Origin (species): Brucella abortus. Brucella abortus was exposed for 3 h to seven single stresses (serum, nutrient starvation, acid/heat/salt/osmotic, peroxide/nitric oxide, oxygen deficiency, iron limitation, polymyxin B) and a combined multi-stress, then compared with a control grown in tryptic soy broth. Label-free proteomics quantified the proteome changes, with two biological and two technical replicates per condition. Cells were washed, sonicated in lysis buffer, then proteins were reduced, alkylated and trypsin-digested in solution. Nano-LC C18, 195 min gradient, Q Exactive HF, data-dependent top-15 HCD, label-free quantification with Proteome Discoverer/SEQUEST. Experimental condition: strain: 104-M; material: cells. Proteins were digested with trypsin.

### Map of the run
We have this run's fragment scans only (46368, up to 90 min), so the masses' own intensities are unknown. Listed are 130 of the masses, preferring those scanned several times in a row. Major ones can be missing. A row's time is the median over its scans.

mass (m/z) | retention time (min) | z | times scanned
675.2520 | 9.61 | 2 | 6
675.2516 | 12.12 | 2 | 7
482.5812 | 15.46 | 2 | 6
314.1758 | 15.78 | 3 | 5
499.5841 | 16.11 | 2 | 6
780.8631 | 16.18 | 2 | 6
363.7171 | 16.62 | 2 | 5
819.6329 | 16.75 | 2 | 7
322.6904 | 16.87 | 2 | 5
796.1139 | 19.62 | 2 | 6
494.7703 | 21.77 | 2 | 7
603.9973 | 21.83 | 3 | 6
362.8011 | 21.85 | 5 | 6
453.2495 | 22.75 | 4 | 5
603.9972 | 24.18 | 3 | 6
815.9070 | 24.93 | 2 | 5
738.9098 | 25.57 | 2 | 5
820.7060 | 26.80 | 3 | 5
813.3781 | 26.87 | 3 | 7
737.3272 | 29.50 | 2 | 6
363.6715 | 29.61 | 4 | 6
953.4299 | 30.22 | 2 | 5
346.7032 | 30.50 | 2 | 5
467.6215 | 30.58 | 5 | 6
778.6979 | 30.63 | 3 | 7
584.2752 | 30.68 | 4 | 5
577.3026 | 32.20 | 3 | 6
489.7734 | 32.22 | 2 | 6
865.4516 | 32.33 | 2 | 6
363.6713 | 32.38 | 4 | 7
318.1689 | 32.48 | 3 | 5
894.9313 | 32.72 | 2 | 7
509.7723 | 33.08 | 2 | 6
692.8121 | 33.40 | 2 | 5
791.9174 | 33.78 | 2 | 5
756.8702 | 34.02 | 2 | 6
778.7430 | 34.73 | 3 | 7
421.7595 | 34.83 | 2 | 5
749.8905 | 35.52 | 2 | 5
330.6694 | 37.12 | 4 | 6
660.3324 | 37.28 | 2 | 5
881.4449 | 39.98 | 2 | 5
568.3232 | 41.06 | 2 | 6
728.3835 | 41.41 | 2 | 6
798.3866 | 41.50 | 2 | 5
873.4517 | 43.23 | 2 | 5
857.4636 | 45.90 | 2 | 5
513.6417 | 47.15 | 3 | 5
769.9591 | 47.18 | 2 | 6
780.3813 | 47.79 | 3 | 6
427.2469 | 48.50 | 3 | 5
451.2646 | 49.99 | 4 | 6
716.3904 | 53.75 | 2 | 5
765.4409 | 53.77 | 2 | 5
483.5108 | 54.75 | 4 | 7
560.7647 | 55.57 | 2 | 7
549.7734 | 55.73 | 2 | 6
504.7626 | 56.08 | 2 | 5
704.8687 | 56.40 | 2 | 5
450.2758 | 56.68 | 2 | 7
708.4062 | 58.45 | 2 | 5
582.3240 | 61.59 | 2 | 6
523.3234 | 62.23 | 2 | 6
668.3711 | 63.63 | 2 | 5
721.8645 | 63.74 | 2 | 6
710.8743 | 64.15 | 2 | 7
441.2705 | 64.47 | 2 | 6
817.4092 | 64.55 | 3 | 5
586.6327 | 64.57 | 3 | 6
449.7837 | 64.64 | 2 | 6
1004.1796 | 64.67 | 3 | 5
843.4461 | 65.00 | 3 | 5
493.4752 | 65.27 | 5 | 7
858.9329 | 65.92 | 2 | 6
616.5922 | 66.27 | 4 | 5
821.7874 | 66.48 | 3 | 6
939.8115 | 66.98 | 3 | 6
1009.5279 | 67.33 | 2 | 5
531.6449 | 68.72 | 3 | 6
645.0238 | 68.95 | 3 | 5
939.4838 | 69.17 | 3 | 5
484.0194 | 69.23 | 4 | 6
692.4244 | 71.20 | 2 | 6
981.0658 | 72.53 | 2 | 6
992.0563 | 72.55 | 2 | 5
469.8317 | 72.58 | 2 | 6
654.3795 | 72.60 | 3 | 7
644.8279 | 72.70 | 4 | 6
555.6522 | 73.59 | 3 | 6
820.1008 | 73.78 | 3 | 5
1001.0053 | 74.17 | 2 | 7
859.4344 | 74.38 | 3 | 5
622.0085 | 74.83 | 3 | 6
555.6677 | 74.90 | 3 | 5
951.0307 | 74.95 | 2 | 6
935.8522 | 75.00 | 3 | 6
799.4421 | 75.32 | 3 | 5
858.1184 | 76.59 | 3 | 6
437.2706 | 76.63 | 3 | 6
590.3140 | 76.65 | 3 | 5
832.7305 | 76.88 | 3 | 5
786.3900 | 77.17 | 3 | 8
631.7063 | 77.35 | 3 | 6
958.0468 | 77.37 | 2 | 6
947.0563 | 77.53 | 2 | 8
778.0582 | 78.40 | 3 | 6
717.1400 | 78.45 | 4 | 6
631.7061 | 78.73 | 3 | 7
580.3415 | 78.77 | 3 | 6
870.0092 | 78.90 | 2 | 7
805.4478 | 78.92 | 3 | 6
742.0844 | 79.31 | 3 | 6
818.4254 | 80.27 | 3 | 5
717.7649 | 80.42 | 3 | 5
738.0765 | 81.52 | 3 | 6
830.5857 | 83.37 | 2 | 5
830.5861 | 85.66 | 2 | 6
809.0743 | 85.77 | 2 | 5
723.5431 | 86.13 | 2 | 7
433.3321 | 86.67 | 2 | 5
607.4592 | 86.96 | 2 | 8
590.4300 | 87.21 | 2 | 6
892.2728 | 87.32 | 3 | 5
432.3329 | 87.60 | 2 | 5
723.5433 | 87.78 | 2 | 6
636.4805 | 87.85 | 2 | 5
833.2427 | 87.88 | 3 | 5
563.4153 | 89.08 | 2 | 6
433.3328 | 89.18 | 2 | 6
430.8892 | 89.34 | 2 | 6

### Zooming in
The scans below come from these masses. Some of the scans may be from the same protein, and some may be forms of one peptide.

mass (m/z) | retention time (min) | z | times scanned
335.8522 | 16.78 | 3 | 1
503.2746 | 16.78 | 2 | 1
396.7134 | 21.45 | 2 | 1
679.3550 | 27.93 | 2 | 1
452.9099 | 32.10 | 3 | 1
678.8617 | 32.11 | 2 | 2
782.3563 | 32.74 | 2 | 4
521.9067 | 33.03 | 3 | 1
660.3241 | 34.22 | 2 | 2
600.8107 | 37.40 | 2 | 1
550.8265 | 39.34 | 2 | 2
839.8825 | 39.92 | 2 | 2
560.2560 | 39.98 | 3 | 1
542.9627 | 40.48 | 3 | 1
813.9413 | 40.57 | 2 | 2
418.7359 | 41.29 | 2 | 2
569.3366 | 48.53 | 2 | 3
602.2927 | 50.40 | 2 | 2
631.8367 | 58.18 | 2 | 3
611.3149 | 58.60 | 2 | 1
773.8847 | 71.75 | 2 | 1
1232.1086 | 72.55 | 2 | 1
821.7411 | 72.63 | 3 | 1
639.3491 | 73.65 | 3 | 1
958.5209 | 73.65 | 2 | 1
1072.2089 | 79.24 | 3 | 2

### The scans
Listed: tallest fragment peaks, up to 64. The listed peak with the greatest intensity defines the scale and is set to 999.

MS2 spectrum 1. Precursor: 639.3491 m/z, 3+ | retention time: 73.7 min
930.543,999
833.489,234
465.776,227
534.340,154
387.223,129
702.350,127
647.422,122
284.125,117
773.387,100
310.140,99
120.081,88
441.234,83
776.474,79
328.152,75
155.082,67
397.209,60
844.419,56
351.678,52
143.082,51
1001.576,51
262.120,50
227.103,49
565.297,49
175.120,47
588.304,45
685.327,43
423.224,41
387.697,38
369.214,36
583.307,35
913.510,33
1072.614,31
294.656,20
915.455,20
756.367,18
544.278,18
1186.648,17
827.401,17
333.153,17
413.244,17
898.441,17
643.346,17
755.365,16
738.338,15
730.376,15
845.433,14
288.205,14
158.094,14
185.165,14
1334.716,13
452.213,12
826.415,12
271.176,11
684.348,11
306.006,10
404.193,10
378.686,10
Potential peptides:
1. AAPETIFNAAPGEIFVLR, firm
Annotated peaks:
- imm. F, 120.081
- b2, 143.082
- int. PG, 155.082
- y1-NH3, 158.094
- y1, 175.120
- int. PE, 227.103
- int. FN, 262.120
- y2-NH3, 271.176
- int. PGE, 284.125
- y2, 288.205
- int. PET-H2O, 310.140
- int. PET, 328.152
- int. FNA, 333.153
- int. PGEI, 397.209
- int. FNAA, 404.193
- int. PETI, 441.234
- b5-H2O, 452.213
- y8(2+), 465.776
- y4, 534.340
- int. PGEIF, 544.278
- b6-H2O, 565.297
- b6, 583.307
- int. PETIF, 588.304
- int. PGEIFV, 643.346
- y5, 647.422
- int. PETIFN, 702.350
- b7, 730.376
- y6, 776.474
- b8-H2O, 826.415
- b8-NH3, 827.401
- y7, 833.489
- b8, 844.419
- b9-NH3, 898.441
- y8-NH3, 913.510
- b9, 915.455
- y8, 930.543
- y9, 1001.576
- y10, 1072.614
- y11, 1186.648

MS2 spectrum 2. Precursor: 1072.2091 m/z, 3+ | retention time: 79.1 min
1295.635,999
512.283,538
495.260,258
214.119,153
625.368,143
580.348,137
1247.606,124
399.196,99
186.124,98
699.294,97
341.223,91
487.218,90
Potential peptides:
1. NVANLIPPYEPDGEYHAASAALEFAVQSLK, tentative
Annotated peaks:
- a2, 186.124
- b2, 214.119
- b4, 399.196
- int. PPYE, 487.218
- b5-NH3, 495.260
- b5, 512.283
- b6, 625.368
- int. PPYEPD, 699.294
- y24(2+), 1295.635

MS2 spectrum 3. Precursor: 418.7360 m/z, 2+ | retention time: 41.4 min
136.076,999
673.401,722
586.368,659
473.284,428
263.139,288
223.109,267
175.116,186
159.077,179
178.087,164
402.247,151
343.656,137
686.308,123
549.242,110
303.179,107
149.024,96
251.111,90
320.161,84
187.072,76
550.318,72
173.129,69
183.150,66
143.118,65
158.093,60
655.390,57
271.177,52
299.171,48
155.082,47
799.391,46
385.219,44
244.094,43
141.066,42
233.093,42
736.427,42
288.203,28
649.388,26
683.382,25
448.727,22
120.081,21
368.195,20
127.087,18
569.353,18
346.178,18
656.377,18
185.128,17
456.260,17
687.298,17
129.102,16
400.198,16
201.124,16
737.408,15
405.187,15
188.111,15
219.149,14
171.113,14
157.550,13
Potential peptides:
1. YSLANLR, firm
Annotated peaks:
- imm. Y, 136.076
- y1-NH3, 158.093
- int. SL-CO, 173.129
- int. LA, 185.128
- int. SL, 201.124
- a2, 223.109
- b2-H2O, 233.093
- y2-NH3, 271.177
- y2, 288.203
- int. LAN, 299.171
- b3-H2O, 346.178
- y3-NH3, 385.219
- y3, 402.247
- y4-NH3, 456.260
- y4, 473.284
- y5, 586.368
- y6-H2O, 655.390
- y6-NH3, 656.377
- y6, 673.401

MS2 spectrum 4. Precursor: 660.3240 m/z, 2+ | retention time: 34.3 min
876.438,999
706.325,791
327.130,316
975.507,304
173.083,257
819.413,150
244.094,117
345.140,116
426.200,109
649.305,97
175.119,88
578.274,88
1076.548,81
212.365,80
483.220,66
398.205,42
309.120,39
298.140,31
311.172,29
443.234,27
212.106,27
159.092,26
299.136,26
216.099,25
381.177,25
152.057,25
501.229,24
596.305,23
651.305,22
Potential peptides:
1. DGATVGIGAGQMSR, firm
Annotated peaks:
- y1, 175.119
- a3, 216.099
- b3, 244.094
- b4-H2O, 327.130
- b4, 345.140
- b5-H2O, 426.200
- b6-H2O, 483.220
- b6, 501.229
- y5, 578.274
- b7-H2O, 596.305
- y6, 649.305
- precursor-H2O(2+), 651.305
- y7, 706.325
- y8, 819.413
- y9, 876.438
- y10, 975.507
- y11, 1076.548

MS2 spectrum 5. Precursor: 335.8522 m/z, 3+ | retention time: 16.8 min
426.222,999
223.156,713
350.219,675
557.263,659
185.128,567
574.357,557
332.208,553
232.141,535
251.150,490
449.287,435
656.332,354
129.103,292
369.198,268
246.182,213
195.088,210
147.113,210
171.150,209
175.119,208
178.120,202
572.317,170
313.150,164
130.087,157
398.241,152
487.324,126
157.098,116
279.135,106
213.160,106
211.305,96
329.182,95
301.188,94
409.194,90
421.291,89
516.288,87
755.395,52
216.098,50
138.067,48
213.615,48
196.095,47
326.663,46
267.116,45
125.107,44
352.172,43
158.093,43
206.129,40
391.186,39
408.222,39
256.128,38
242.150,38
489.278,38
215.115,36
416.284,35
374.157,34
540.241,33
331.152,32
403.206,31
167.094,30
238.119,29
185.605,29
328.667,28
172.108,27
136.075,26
Potential peptides:
1. HIVVMGHGR, firm
Annotated peaks:
- y1-NH3, 158.093
- int. GH-CO, 167.094
- y1, 175.119
- int. GH, 195.088
- int. IV, 213.160
- y4(2+), 213.615
- y2-NH3, 215.115
- a2, 223.156
- y2, 232.141
- b2, 251.150
- y5(2+), 279.135
- y6(2+), 328.667
- b3-H2O, 332.208
- b3, 350.219
- y3-NH3, 352.172
- y3, 369.198
- y4-NH3, 409.194
- a4, 421.291
- y4, 426.222
- b4, 449.287
- y5-NH3, 540.241
- y5, 557.263
- y6, 656.332
- y7, 755.395

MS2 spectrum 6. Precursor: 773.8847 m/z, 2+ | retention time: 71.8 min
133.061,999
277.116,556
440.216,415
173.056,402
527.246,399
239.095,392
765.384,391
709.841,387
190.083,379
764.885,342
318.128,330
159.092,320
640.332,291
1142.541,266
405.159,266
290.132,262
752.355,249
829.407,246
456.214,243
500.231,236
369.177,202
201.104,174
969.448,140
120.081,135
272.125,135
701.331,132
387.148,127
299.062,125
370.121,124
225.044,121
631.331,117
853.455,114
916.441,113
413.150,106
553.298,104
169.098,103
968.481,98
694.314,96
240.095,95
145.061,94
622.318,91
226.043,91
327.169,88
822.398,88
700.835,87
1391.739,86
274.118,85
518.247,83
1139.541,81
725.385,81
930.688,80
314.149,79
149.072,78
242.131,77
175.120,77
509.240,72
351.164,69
Potential peptides:
1. WMSLISPAAEAISGN, firm
Annotated peaks:
- y1, 133.061
- int. SG, 145.061
- imm. W, 159.092
- int. PA, 169.098
- y2-NH3, 173.056
- y2, 190.083
- int. AAE, 272.125
- y3, 277.116
- a2, 290.132
- b2, 318.128
- int. SPAA, 327.169
- int. PAAE, 369.177
- b3-H2O, 387.148
- b3, 405.159
- int. PAAEA, 440.216
- b4-H2O, 500.231
- b4, 518.247
- int. PAAEAI, 553.298
- b5, 631.331
- precursor-H2O(2+), 764.885
- precursor-H2O(2+) 13C, 765.384
- y9, 829.407
- y10, 916.441

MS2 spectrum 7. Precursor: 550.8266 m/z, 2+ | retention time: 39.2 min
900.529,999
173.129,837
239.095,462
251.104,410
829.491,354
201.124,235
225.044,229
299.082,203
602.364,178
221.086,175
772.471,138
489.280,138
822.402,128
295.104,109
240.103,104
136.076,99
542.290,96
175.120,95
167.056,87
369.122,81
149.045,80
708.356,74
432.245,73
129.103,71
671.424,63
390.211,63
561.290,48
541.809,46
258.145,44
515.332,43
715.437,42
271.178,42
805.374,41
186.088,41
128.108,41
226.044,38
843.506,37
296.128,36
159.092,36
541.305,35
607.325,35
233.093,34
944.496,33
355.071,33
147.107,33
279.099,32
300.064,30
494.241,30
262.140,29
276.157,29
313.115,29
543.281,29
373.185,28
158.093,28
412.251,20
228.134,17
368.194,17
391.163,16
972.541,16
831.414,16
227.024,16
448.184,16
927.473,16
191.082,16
Potential peptides:
1. TVAGGLLVQSR, firm
Annotated peaks:
- y1-NH3, 158.093
- a2, 173.129
- y1, 175.120
- int. AGG, 186.088
- b2, 201.124
- int. VQ, 228.134
- b5-H2O, 368.194
- y3-NH3, 373.185
- y3, 390.211
- y4, 489.280
- y5, 602.364
- y7, 772.471
- y8, 829.491
- y9, 900.529

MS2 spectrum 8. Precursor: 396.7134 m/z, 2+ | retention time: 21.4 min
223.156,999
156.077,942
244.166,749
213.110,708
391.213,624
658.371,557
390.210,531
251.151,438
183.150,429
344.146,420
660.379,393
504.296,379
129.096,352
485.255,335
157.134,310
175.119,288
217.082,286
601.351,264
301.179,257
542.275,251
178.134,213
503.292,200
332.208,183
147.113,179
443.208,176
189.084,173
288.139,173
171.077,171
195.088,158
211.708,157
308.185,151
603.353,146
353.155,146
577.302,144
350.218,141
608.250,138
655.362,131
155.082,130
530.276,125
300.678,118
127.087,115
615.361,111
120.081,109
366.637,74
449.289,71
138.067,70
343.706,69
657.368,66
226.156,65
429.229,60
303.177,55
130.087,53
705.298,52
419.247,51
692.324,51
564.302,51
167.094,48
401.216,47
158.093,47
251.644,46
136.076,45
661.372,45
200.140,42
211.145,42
Compared with scan 5, the neutral mass is about 213.12 Da lighter. Recurring here: scan 5's b2, b3 and b4. Moved by the same mass: that scan's y3 to 156.077 (y1 here), y6 to 443.208 (y4 here), y7 to 542.275 (y5 here).
Potential peptides:
1. HIVVMGH, firm
Annotated peaks:
- y1-H2O, 138.067
- y1, 156.077
- y2-H2O, 195.088
- a2, 223.156
- b2, 251.151
- int. VMG, 288.139
- b3-H2O, 332.208
- b3, 350.218
- y4, 443.208
- b4, 449.289
- y5, 542.275
- y6, 655.362

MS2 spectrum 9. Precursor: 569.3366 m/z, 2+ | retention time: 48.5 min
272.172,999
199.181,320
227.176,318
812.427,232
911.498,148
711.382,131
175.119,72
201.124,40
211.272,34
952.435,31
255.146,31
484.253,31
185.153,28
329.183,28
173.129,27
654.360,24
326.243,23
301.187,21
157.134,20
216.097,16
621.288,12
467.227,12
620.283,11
Potential peptides:
1. LLVTGGLPDPR, firm
Annotated peaks:
- int. VT-CO, 173.129
- y1, 175.119
- a2, 199.181
- int. VT, 201.124
- int. TGG, 216.097
- b2, 227.176
- y2-NH3, 255.146
- y2, 272.172
- b3, 326.243
- int. TGGL, 329.183
- y4-NH3, 467.227
- y4, 484.253
- y6, 654.360
- y7, 711.382
- y8, 812.427
- y9, 911.498

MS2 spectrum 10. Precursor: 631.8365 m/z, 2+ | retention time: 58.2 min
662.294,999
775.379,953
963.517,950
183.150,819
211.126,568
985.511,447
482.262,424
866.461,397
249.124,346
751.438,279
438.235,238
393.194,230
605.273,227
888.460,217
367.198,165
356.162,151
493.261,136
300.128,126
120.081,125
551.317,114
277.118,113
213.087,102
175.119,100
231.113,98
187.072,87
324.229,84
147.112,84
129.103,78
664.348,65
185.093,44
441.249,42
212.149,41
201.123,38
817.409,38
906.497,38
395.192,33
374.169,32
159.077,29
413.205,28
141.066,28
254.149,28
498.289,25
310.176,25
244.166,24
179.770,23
Potential peptides:
1. ADLPDSLLAGYK, firm
Annotated peaks:
- y1-H2O, 129.103
- y1, 147.112
- a2, 159.077
- b2, 187.072
- y2, 310.176
- y3, 367.198
- int. LPDS, 413.205
- y4, 438.235
- y9(2+), 482.262
- y5, 551.317
- y7, 751.438
- y8, 866.461
- y9, 963.517
Likely also present: EFPILGPDSMR (2+, m/z 631.32): y1 175.119, b2 277.118, b3 374.169, y3 393.194, y5 605.273, y6 662.294, y7 775.379, y8 888.460, y9 985.511

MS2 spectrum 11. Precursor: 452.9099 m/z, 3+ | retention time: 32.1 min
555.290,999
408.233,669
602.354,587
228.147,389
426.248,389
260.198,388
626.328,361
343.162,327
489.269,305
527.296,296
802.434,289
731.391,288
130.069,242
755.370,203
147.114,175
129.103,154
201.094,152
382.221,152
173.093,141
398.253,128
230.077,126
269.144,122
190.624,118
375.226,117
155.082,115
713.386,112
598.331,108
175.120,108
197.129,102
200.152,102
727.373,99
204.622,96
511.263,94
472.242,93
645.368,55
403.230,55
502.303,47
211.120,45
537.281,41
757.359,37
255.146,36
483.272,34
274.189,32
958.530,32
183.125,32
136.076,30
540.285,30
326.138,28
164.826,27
Potential peptides:
1. RAPTEAELNDLK, firm
Annotated peaks:
- y1-H2O, 129.103
- y1, 147.114
- a2, 200.152
- b4-H2O(2+), 204.622
- b2-NH3, 211.120
- b2, 228.147
- int. ND, 230.077
- y2, 260.198
- b5-H2O(2+), 269.144
- int. LND, 343.162
- y3, 375.226
- a4, 398.253
- b4-H2O, 408.233
- b4, 426.248
- y4-NH3, 472.242
- y4, 489.269
- a5, 527.296
- b5-H2O, 537.281
- b5, 555.290
- a6, 598.331
- y5, 602.354
- b6, 626.328
- y6-H2O, 713.386
- a7, 727.373
- y6, 731.391
- b7, 755.370
- y7, 802.434

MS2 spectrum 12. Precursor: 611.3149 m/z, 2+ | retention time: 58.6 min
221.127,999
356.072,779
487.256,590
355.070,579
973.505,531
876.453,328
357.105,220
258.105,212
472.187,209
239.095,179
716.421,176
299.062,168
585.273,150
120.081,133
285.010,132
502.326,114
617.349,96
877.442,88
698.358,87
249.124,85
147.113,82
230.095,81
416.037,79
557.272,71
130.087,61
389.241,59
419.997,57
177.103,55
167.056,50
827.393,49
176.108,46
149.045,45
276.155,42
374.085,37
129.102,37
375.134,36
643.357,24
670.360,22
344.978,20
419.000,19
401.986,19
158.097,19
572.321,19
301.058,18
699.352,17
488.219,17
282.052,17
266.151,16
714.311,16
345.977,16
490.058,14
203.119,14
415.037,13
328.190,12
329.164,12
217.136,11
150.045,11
Potential peptides:
1. TFPC[Carbamidomethyl]VDILEK, firm
Annotated peaks:
- imm. F, 120.081
- y1-H2O, 129.102
- y1-NH3, 130.087
- y1, 147.113
- a2, 221.127
- b2, 249.124
- y2, 276.155
- int. VDI, 328.190
- int. C[Carbamidomethyl]VD, 375.134
- y3, 389.241
- int. PC[Carbamidomethyl]VD, 472.187
- y8(2+), 487.256
- int. C[Carbamidomethyl]VDI, 488.219
- y4, 502.326
- int. PC[Carbamidomethyl]VDI, 585.273
- y5, 617.349
- int. PC[Carbamidomethyl]VDIL, 698.358
- y6, 716.421
- y7, 876.453
- y8, 973.505

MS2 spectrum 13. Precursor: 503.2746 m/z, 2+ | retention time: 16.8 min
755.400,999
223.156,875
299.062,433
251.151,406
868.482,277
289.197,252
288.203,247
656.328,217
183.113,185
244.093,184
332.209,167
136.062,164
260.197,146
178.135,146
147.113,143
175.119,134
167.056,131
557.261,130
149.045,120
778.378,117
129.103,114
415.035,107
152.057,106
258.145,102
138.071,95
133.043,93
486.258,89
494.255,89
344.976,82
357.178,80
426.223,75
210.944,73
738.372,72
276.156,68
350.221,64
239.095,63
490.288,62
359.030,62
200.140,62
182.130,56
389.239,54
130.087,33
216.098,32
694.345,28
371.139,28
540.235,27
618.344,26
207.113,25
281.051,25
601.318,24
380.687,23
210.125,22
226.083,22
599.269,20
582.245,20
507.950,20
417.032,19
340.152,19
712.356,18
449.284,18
The same neutral mass as scan 5, in a different charge state and at about the same time. The peaks in common include that scan's b2, b3, b4, y1, y4, y5, y6 and y7.
Potential peptides:
1. HIVVMGHGR, firm
Annotated peaks:
- y1, 175.119
- a2, 223.156
- b2, 251.151
- b3-H2O, 332.209
- b3, 350.221
- y4, 426.223
- b4, 449.284
- y5-NH3, 540.235
- y5, 557.261
- y6, 656.328
- y7-NH3, 738.372
- y7, 755.400
- y8, 868.482

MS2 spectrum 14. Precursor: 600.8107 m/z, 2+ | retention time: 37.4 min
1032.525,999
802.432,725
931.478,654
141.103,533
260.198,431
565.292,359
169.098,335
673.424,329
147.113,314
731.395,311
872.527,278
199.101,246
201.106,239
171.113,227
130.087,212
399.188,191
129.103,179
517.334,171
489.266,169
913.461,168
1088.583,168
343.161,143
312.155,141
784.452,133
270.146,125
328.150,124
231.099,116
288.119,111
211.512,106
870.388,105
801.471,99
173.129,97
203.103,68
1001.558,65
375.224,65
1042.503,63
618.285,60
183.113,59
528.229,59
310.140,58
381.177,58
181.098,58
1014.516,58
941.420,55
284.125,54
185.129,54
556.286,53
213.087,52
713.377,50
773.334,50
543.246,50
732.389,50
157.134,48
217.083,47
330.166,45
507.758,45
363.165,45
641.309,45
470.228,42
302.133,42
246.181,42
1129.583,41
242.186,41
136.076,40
Compared with scan 11, the neutral mass is about 156.10 Da lighter. The peaks in common include that scan's y1, y2, y3, y4, y6 and y7. Moved by the same mass: that scan's b4 to 270.146 (b3 here), b5 to 399.188 (b4 here), b6 to 470.228 (b5 here).
Potential peptides:
1. APTEAELNDLK, firm
Annotated peaks:
- y1-H2O, 129.103
- y1-NH3, 130.087
- a2, 141.103
- y1, 147.113
- b2, 169.098
- int. TE-CO, 203.103
- int. TE-H2O, 213.087
- int. TE, 231.099
- y2-H2O, 242.186
- y2, 260.198
- b3, 270.146
- int. TEA-H2O, 284.125
- int. TEA, 302.133
- int. PTE-H2O, 310.140
- int. PTE, 328.150
- int. LND, 343.161
- y3, 375.224
- b4-H2O, 381.177
- b4, 399.188
- b5, 470.228
- y4, 489.266
- y9-H2O(2+), 507.758
- int. PTEAE, 528.229
- y10-H2O(2+), 556.286
- y10(2+), 565.292
- y6, 731.395
- y7, 802.432
- y8-H2O, 913.461
- y8, 931.478
- b9, 941.420
- y9-H2O, 1014.516
- y9, 1032.525
- y10, 1129.583
Likely also present: LSEAQGVGTIVK (2+, m/z 601.34): y2 246.181, b3 330.166, y5 517.334, y7 673.424, y9 872.527, y10 1001.558

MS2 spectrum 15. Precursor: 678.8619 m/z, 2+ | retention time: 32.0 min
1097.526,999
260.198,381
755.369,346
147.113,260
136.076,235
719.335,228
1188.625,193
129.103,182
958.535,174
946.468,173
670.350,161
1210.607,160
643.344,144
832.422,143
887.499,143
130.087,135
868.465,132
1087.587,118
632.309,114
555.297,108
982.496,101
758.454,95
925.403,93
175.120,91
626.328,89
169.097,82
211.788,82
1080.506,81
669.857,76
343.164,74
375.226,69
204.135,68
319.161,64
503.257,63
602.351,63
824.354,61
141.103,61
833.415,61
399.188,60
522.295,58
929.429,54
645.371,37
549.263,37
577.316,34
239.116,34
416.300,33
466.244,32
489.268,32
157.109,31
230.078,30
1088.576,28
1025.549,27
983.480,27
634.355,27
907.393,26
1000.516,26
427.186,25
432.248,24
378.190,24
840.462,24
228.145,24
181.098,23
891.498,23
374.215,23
The same neutral mass as scan 11, at another charge and at about the same time. Recurring here: that scan's b5, b6, b7, y1, y2, y3, y4 and y5.
Potential peptides:
1. RAPTEAELNDLK, firm
Annotated peaks:
- y1-H2O, 129.103
- y1-NH3, 130.087
- int. AP-CO, 141.103
- y1, 147.113
- int. AP, 169.097
- b2, 228.145
- int. ND, 230.078
- y2, 260.198
- int. LND, 343.164
- y3, 375.226
- b7(2+), 378.190
- int. APTE, 399.188
- y8(2+), 466.244
- y4, 489.268
- b10(2+), 549.263
- b5, 555.297
- y5, 602.351
- b6, 626.328
- precursor-H2O(2+), 669.857
- precursor-NH3(2+), 670.350
- b7, 755.369
- a8, 840.462
- b8, 868.465
- b9, 982.496
- b10-NH3, 1080.506
- b10, 1097.526
- b11, 1210.607
Likely also present: HTLNEDNTYNLSEEQAR (3+, m/z 678.65): y1 175.120, b2 239.116, y3 374.215, y4 503.257, y6 719.335, b7 824.354, y7 832.422, b8 925.403, y8 946.468

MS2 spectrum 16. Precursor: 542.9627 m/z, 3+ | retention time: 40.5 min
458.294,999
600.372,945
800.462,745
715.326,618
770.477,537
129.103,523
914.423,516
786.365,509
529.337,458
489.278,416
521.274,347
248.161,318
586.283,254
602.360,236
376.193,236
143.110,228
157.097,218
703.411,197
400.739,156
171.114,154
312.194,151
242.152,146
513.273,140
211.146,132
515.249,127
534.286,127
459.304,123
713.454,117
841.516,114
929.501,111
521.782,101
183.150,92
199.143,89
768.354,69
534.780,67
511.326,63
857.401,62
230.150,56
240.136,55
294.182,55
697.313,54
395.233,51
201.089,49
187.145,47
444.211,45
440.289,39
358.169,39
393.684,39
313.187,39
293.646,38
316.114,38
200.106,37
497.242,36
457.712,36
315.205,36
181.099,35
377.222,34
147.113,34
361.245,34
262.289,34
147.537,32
Potential peptides:
1. KAEDAAEAAGLAAPLTK, firm
Annotated peaks:
- y1-H2O, 129.103
- y1, 147.113
- int. GL, 171.114
- int. PL-CO, 183.150
- int. AE, 201.089
- int. PL, 211.146
- y2-H2O, 230.150
- int. AAP, 240.136
- int. AGL, 242.152
- y2, 248.161
- b6(2+), 293.646
- int. PLT-H2O, 294.182
- int. PLT, 312.194
- int. AAGL, 313.187
- int. AED, 316.114
- b7(2+), 358.169
- y3, 361.245
- b8(2+), 393.684
- y4-H2O, 440.289
- b4, 444.211
- b10(2+), 457.712
- y4, 458.294
- b5-H2O, 497.242
- y5-H2O, 511.326
- b5, 515.249
- y5, 529.337
- b6, 586.283
- y6, 600.372
- b7-H2O, 697.313
- y7, 713.454
- b7, 715.326
- b8-H2O, 768.354
- y8, 770.477
- b8, 786.365
- y9, 841.516
- b9, 857.401
- b10, 914.423

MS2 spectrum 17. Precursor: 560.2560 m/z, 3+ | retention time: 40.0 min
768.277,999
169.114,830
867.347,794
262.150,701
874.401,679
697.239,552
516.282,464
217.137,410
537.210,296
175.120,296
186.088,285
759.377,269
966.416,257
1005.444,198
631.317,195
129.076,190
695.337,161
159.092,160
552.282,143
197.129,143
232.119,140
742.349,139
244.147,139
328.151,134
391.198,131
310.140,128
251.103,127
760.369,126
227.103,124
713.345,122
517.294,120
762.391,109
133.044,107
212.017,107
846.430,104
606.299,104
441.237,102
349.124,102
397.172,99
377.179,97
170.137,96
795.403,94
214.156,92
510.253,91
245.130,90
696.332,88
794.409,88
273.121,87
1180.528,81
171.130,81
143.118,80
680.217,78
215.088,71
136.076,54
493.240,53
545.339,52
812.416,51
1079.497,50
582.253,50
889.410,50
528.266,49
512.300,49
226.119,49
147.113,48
Potential peptides:
1. GQSPETLVVAC[Carbamidomethyl]C[Carbamidomethyl]DSR, firm
Annotated peaks:
- imm. C(cam), 133.044
- y1, 175.120
- b2, 186.088
- int. PE, 227.103
- y2, 262.150
- b3, 273.121
- int. PET-H2O, 310.140
- int. PET, 328.151
- y5(2+), 349.124
- y3, 377.179
- int. PETL, 441.237
- y4, 537.210
- b6-H2O, 582.253
- y5-NH3, 680.217
- b7-H2O, 695.337
- y5, 697.239
- b7, 713.345
- y6, 768.277
- b8-H2O, 794.409
- b8, 812.416
- y7, 867.347
- y8, 966.416
- y9, 1079.497

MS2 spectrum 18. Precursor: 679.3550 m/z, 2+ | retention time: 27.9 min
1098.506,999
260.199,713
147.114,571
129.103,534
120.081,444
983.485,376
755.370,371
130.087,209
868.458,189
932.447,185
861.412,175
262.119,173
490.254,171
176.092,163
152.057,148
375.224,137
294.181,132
Compared with scan 15, the neutral mass is about 0.99 Da heavier. Shared peaks include that scan's b7, b8, y1, y2 and y3. Moved by the same mass: that scan's b9 to 983.485, b10 to 1098.506, y4 to 490.254.
Potential peptides:
1. RAPTEAELN[Deamidated]DLK, firm
Annotated peaks:
- y1-H2O, 129.103
- y1-NH3, 130.087
- y1, 147.114
- y2, 260.199
- y3, 375.224
- y4, 490.254
- b7, 755.370
- b8, 868.458
- b9, 983.485
- b10, 1098.506

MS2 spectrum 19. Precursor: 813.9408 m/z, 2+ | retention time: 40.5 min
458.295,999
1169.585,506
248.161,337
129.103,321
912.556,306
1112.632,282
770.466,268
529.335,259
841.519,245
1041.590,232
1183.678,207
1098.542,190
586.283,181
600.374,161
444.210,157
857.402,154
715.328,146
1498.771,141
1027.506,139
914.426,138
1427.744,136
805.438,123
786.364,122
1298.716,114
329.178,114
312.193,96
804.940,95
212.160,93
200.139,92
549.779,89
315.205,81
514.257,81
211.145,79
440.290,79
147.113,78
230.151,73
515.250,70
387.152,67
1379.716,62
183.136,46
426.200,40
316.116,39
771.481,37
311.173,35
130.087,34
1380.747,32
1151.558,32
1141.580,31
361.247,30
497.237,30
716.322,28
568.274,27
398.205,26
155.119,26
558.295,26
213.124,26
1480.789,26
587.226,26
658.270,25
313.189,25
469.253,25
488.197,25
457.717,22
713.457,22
The same neutral mass as scan 16, at another charge and at about the same time. Shared peaks include that scan's y2, y3, y4, y5, y6, y7, y8 and y9.
Potential peptides:
1. KAEDAAEAAGLAAPLTK, firm
Annotated peaks:
- y1-H2O, 129.103
- y1-NH3, 130.087
- y1, 147.113
- b2, 200.139
- int. PL, 211.145
- y2-H2O, 230.151
- y2, 248.161
- b3-H2O, 311.173
- int. PLT, 312.193
- int. AAGL, 313.189
- int. AED, 316.116
- b3, 329.178
- y3, 361.247
- int. AEDA, 387.152
- b4-H2O, 426.200
- y4-H2O, 440.290
- b4, 444.210
- b10(2+), 457.717
- y4, 458.295
- b5-H2O, 497.237
- b11(2+), 514.257
- b5, 515.250
- y5, 529.335
- b12(2+), 549.779
- b6-H2O, 568.274
- b6, 586.283
- y6, 600.374
- y7, 713.457
- b7, 715.328
- y8, 770.466
- b8, 786.364
- precursor-H2O(2+), 804.940
- precursor-NH3(2+), 805.438
- y9, 841.519
- b9, 857.402
- y10, 912.556
- b10, 914.426
- b11, 1027.506
- y11, 1041.590
- b12, 1098.542
- y12, 1112.632
- a13, 1141.580
- b13-H2O, 1151.558
- b13, 1169.585
- y13, 1183.678
- y14, 1298.716
- b15, 1379.716
- y15, 1427.744
- b16, 1480.789
- y16, 1498.771

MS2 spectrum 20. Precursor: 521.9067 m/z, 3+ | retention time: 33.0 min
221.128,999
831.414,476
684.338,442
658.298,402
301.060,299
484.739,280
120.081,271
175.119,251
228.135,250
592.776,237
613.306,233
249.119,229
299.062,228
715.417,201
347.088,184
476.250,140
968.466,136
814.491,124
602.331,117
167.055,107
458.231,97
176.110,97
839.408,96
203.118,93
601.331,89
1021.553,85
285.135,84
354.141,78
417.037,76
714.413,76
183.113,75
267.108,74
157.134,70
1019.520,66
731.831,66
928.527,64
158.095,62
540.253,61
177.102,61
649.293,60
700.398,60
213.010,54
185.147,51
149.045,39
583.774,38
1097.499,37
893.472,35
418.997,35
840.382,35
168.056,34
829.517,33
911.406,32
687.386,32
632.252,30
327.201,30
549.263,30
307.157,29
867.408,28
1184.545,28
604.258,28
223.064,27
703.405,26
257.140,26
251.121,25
Potential peptides:
1. TFMSEHFAHETAR, firm
Annotated peaks:
- imm. F, 120.081
- y1, 175.119
- a2, 221.128
- int. HF-CO, 257.140
- int. EH, 267.108
- int. HF, 285.135
- y5(2+), 307.157
- int. SEH, 354.141
- y4, 476.250
- y8(2+), 484.739
- y9-H2O(2+), 540.253
- y9(2+), 549.263
- y10-H2O(2+), 583.774
- y10(2+), 592.776
- y5, 613.306
- y11-H2O(2+), 649.293
- y11(2+), 658.298
- y6, 684.338
- y12(2+), 731.831
- y7, 831.414
- y8, 968.466
- y10, 1184.545

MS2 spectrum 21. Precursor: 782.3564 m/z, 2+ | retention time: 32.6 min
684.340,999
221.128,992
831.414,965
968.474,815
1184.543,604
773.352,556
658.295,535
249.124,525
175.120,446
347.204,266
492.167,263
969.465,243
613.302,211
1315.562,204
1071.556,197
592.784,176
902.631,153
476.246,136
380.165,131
Same neutral mass as scan 20, in a different charge state and at about the same time. The peaks in common include that scan's y4, y5, y6, y7, y8, y10, y10(2+) and y11(2+).
Potential peptides:
1. TFMSEHFAHETAR, firm
Annotated peaks:
- y1, 175.120
- a2, 221.128
- b2, 249.124
- y3, 347.204
- b3, 380.165
- y4, 476.246
- y10(2+), 592.784
- y5, 613.302
- y11(2+), 658.295
- y6, 684.340
- precursor-H2O(2+), 773.352
- y7, 831.414
- y8, 968.474
- y10, 1184.543

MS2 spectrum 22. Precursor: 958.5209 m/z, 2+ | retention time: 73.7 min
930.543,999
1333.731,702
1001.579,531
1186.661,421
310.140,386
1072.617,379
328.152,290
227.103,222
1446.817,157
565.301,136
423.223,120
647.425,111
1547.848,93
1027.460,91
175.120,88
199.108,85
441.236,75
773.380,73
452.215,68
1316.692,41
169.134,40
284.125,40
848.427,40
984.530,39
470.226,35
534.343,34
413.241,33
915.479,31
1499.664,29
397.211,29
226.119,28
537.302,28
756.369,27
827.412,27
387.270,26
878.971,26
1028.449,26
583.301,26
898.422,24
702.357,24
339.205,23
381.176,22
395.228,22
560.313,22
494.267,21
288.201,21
The same neutral mass as scan 1, at another charge and at about the same time. The peaks in common include that scan's y1, y2, y4, y5, y8, y9, y10 and y11.
Potential peptides:
1. AAPETIFNAAPGEIFVLR, firm
Annotated peaks:
- y1, 175.120
- int. PE-CO, 199.108
- int. APG, 226.119
- int. PE, 227.103
- int. PGE, 284.125
- y2, 288.201
- int. PET-H2O, 310.140
- int. PET, 328.152
- y3, 387.270
- int. PGEI, 397.211
- int. PETI, 441.236
- b5-H2O, 452.215
- b5, 470.226
- y4, 534.343
- b6-H2O, 565.301
- y5, 647.425
- y16-NH3(2+), 878.971
- y8, 930.543
- y9, 1001.579
- y10, 1072.617
- y11, 1186.661
- y12-NH3, 1316.692
- y12, 1333.731
- y13, 1446.817
- y14, 1547.848

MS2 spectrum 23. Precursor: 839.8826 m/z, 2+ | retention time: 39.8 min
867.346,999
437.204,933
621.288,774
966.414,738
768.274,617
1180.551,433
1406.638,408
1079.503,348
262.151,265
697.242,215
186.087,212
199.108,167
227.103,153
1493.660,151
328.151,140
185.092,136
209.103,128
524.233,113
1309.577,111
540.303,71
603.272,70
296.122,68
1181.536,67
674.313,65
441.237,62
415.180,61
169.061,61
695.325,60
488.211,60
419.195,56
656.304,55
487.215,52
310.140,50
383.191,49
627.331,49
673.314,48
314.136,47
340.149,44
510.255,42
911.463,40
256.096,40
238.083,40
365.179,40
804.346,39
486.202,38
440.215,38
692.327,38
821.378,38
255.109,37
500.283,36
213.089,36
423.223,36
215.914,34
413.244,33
The same neutral mass as scan 17, in a different charge state and at about the same time. Shared peaks include that scan's b2, y2, y5, y6, y7, y8 and y9.
Potential peptides:
1. GQSPETLVVAC[Carbamidomethyl]C[Carbamidomethyl]DSR, firm
Annotated peaks:
- b2-NH3, 169.061
- int. SP, 185.092
- b2, 186.087
- int. PE-CO, 199.108
- int. PE, 227.103
- b3-H2O, 255.109
- b3-NH3, 256.096
- y2, 262.151
- int. SPE-H2O, 296.122
- int. PET-H2O, 310.140
- int. SPE, 314.136
- int. PET, 328.151
- int. SPET, 415.180
- int. PETL, 441.237
- int. PETLV, 540.303
- b7-H2O, 695.325
- y5, 697.242
- y6, 768.274
- y7, 867.346
- y8, 966.414
- y9, 1079.503
- y10, 1180.551
- y11, 1309.577
- y12, 1406.638
- y13, 1493.660

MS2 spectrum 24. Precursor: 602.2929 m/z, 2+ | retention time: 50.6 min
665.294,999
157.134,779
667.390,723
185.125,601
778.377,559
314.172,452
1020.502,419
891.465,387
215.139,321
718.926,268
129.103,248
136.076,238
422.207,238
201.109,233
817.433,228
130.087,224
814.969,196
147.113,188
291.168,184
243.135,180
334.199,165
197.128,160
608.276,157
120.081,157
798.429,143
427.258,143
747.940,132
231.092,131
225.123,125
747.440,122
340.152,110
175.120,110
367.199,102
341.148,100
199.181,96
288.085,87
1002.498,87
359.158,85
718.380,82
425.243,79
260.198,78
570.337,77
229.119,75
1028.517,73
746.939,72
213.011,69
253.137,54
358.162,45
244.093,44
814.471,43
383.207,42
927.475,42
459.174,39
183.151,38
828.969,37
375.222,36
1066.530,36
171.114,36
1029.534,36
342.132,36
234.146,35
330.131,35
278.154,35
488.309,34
Potential peptides:
1. DN[Deamidated]GVVDDLDLK, fair
Annotated peaks:
- y1-H2O, 129.103
- y1-NH3, 130.087
- y1, 147.113
- y2, 260.198
- b3, 288.085
- y3, 375.222
- y4, 488.309
- y7, 817.433

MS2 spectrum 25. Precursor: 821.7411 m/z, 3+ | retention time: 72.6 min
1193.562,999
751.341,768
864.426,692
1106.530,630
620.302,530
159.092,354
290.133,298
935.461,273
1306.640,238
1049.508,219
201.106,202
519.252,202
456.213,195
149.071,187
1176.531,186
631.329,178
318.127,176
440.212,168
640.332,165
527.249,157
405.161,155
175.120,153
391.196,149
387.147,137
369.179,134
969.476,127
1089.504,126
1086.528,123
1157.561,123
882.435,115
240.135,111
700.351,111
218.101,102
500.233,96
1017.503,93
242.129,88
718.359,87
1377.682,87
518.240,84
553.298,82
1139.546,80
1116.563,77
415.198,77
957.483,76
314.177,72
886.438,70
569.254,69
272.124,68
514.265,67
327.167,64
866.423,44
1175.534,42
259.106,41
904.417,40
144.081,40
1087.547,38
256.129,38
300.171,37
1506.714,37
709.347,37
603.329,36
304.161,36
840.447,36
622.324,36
Against scan 6, this peptide measures about 916.45 Da heavier. Recurring here: that scan's b2, b3, b4 and b5. Shifted by that mass: that scan's y1 to 1049.508 (y9 here), y2 to 1106.530 (y10 here), y3 to 1193.562 (y11 here).
Potential peptides:
1. WMSLISPAAEAISGNALMTQSER, firm
Annotated peaks:
- imm. W, 159.092
- y1, 175.120
- int. PAA, 240.135
- int. SPA, 256.129
- int. SGN, 259.106
- int. AAE, 272.124
- a2, 290.133
- y2, 304.161
- b2, 318.127
- int. SPAA, 327.167
- int. PAAE, 369.179
- b3-H2O, 387.147
- y3, 391.196
- b3, 405.161
- int. PAAEA, 440.212
- b4-H2O, 500.233
- b4, 518.240
- y4, 519.252
- int. PAAEAI, 553.298
- a5, 603.329
- y5, 620.302
- b5, 631.329
- b6-H2O, 700.351
- b6, 718.359
- y6, 751.341
- y7, 864.426
- b8, 886.438
- y8, 935.461
- b9, 957.483
- y9, 1049.508
- b10, 1086.528
- y10-NH3, 1089.504
- y10, 1106.530
- b11-H2O, 1139.546
- b11, 1157.561
- y11-H2O, 1175.534
- y11-NH3, 1176.531
- y11, 1193.562
- y12, 1306.640
- y13, 1377.682
- y14, 1506.714
Likely also present: IDWLVLDQWEAQK (2+, m/z 822.43): b3 415.198, y7 904.417, y8 1017.503, y9 1116.563

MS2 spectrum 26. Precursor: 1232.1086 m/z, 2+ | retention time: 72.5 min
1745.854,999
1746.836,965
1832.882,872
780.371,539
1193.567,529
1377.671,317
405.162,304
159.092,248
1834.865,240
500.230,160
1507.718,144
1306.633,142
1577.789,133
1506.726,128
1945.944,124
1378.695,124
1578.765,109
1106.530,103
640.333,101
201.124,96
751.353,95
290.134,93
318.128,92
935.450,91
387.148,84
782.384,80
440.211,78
Same neutral mass as scan 25, in a different charge state and at about the same time. Shared peaks include that scan's b3, y6, y8, y10, y11, y12, y13 and y14.
Potential peptides:
1. WMSLISPAAEAISGNALMTQSER, firm
Annotated peaks:
- imm. W, 159.092
- int. SL, 201.124
- a2, 290.134
- b2, 318.128
- b3-H2O, 387.148
- b3, 405.162
- b4-H2O, 500.230
- y6, 751.353
- y15-H2O(2+), 780.371
- y8, 935.450
- y10, 1106.530
- y11, 1193.567
- y12, 1306.633
- y13, 1377.671
- y14, 1506.726
- y14 13C, 1507.718
- y15, 1577.789
- y17, 1745.854
- y18, 1832.882
- y19, 1945.944

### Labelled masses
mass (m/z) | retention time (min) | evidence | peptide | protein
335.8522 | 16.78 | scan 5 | HIVVMGHGR | Carbonic anhydrase (Q2YLK1)
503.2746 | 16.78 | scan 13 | HIVVMGHGR | Carbonic anhydrase (Q2YLK1)
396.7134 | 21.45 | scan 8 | HIVVMGH | Carbonic anhydrase (Q2YLK1)
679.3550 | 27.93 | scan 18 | RAPTEAELN[Deamidated]DLK | purH
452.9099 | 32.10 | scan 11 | RAPTEAELNDLK | purH
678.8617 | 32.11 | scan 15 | RAPTEAELNDLK | purH
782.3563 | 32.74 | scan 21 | TFMSEHFAHETAR | Carbonic anhydrase (Q2YLK1)
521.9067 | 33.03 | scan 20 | TFMSEHFAHETAR | Carbonic anhydrase (Q2YLK1)
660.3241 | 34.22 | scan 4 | DGATVGIGAGQMSR | purH
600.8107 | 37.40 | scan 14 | APTEAELNDLK | purH
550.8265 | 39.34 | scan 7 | TVAGGLLVQSR | purH
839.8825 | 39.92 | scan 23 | GQSPETLVVAC[Carbamidomethyl]C[Carbamidomethyl]DSR | Carbonic anhydrase (Q2YLK1)
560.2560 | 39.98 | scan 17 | GQSPETLVVAC[Carbamidomethyl]C[Carbamidomethyl]DSR | Carbonic anhydrase (Q2YLK1)
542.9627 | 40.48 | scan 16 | KAEDAAEAAGLAAPLTK | purH
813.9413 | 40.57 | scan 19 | KAEDAAEAAGLAAPLTK | purH
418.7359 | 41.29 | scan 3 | YSLANLR | Carbonic anhydrase (Q2YLK1)
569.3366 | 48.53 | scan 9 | LLVTGGLPDPR | purH
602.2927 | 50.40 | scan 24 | DN[Deamidated]GVVDDLDLK (uncertain) | purH, if the peptide is right
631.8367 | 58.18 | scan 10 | ADLPDSLLAGYK | Carbonic anhydrase (Q2YLK1)
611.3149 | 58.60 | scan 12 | TFPC[Carbamidomethyl]VDILEK | Carbonic anhydrase (Q2YLK1)
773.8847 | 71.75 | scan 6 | WMSLISPAAEAISGN | Carbonic anhydrase (Q2YLK1)
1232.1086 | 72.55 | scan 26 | WMSLISPAAEAISGNALMTQSER | Carbonic anhydrase (Q2YLK1)
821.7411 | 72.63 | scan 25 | WMSLISPAAEAISGNALMTQSER | Carbonic anhydrase (Q2YLK1)
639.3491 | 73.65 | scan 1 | AAPETIFNAAPGEIFVLR | Carbonic anhydrase (Q2YLK1)
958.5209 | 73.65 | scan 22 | AAPETIFNAAPGEIFVLR | Carbonic anhydrase (Q2YLK1)
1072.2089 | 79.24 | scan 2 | NVANLIPPYEPDGEYHAASAALEFAVQSLK (uncertain) | Carbonic anhydrase (Q2YLK1), if the peptide is right

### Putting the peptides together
- Scans 1, 3, 5, 6, 8, 10, 12, 13, 17, 20, 21, 22, 23, 25 and 26: 10 peptides of Carbonic anhydrase (BAB1_1837, Q2YLK1). These scans cover residues 2-26, 34-66, 99-107, 132-154 and 165-181 of its 214 residues. Scan 2 may belong here too.
- Scans 4, 7, 9, 11, 14, 15, 16, 18 and 19: 6 peptides of Bifunctional purine biosynthesis protein PurH (purH, Q57B71). These scans cover residues 365-375, 383-393, 409-420, 439-452 and 462-478 of its 538 residues. Scan 24 may belong here too.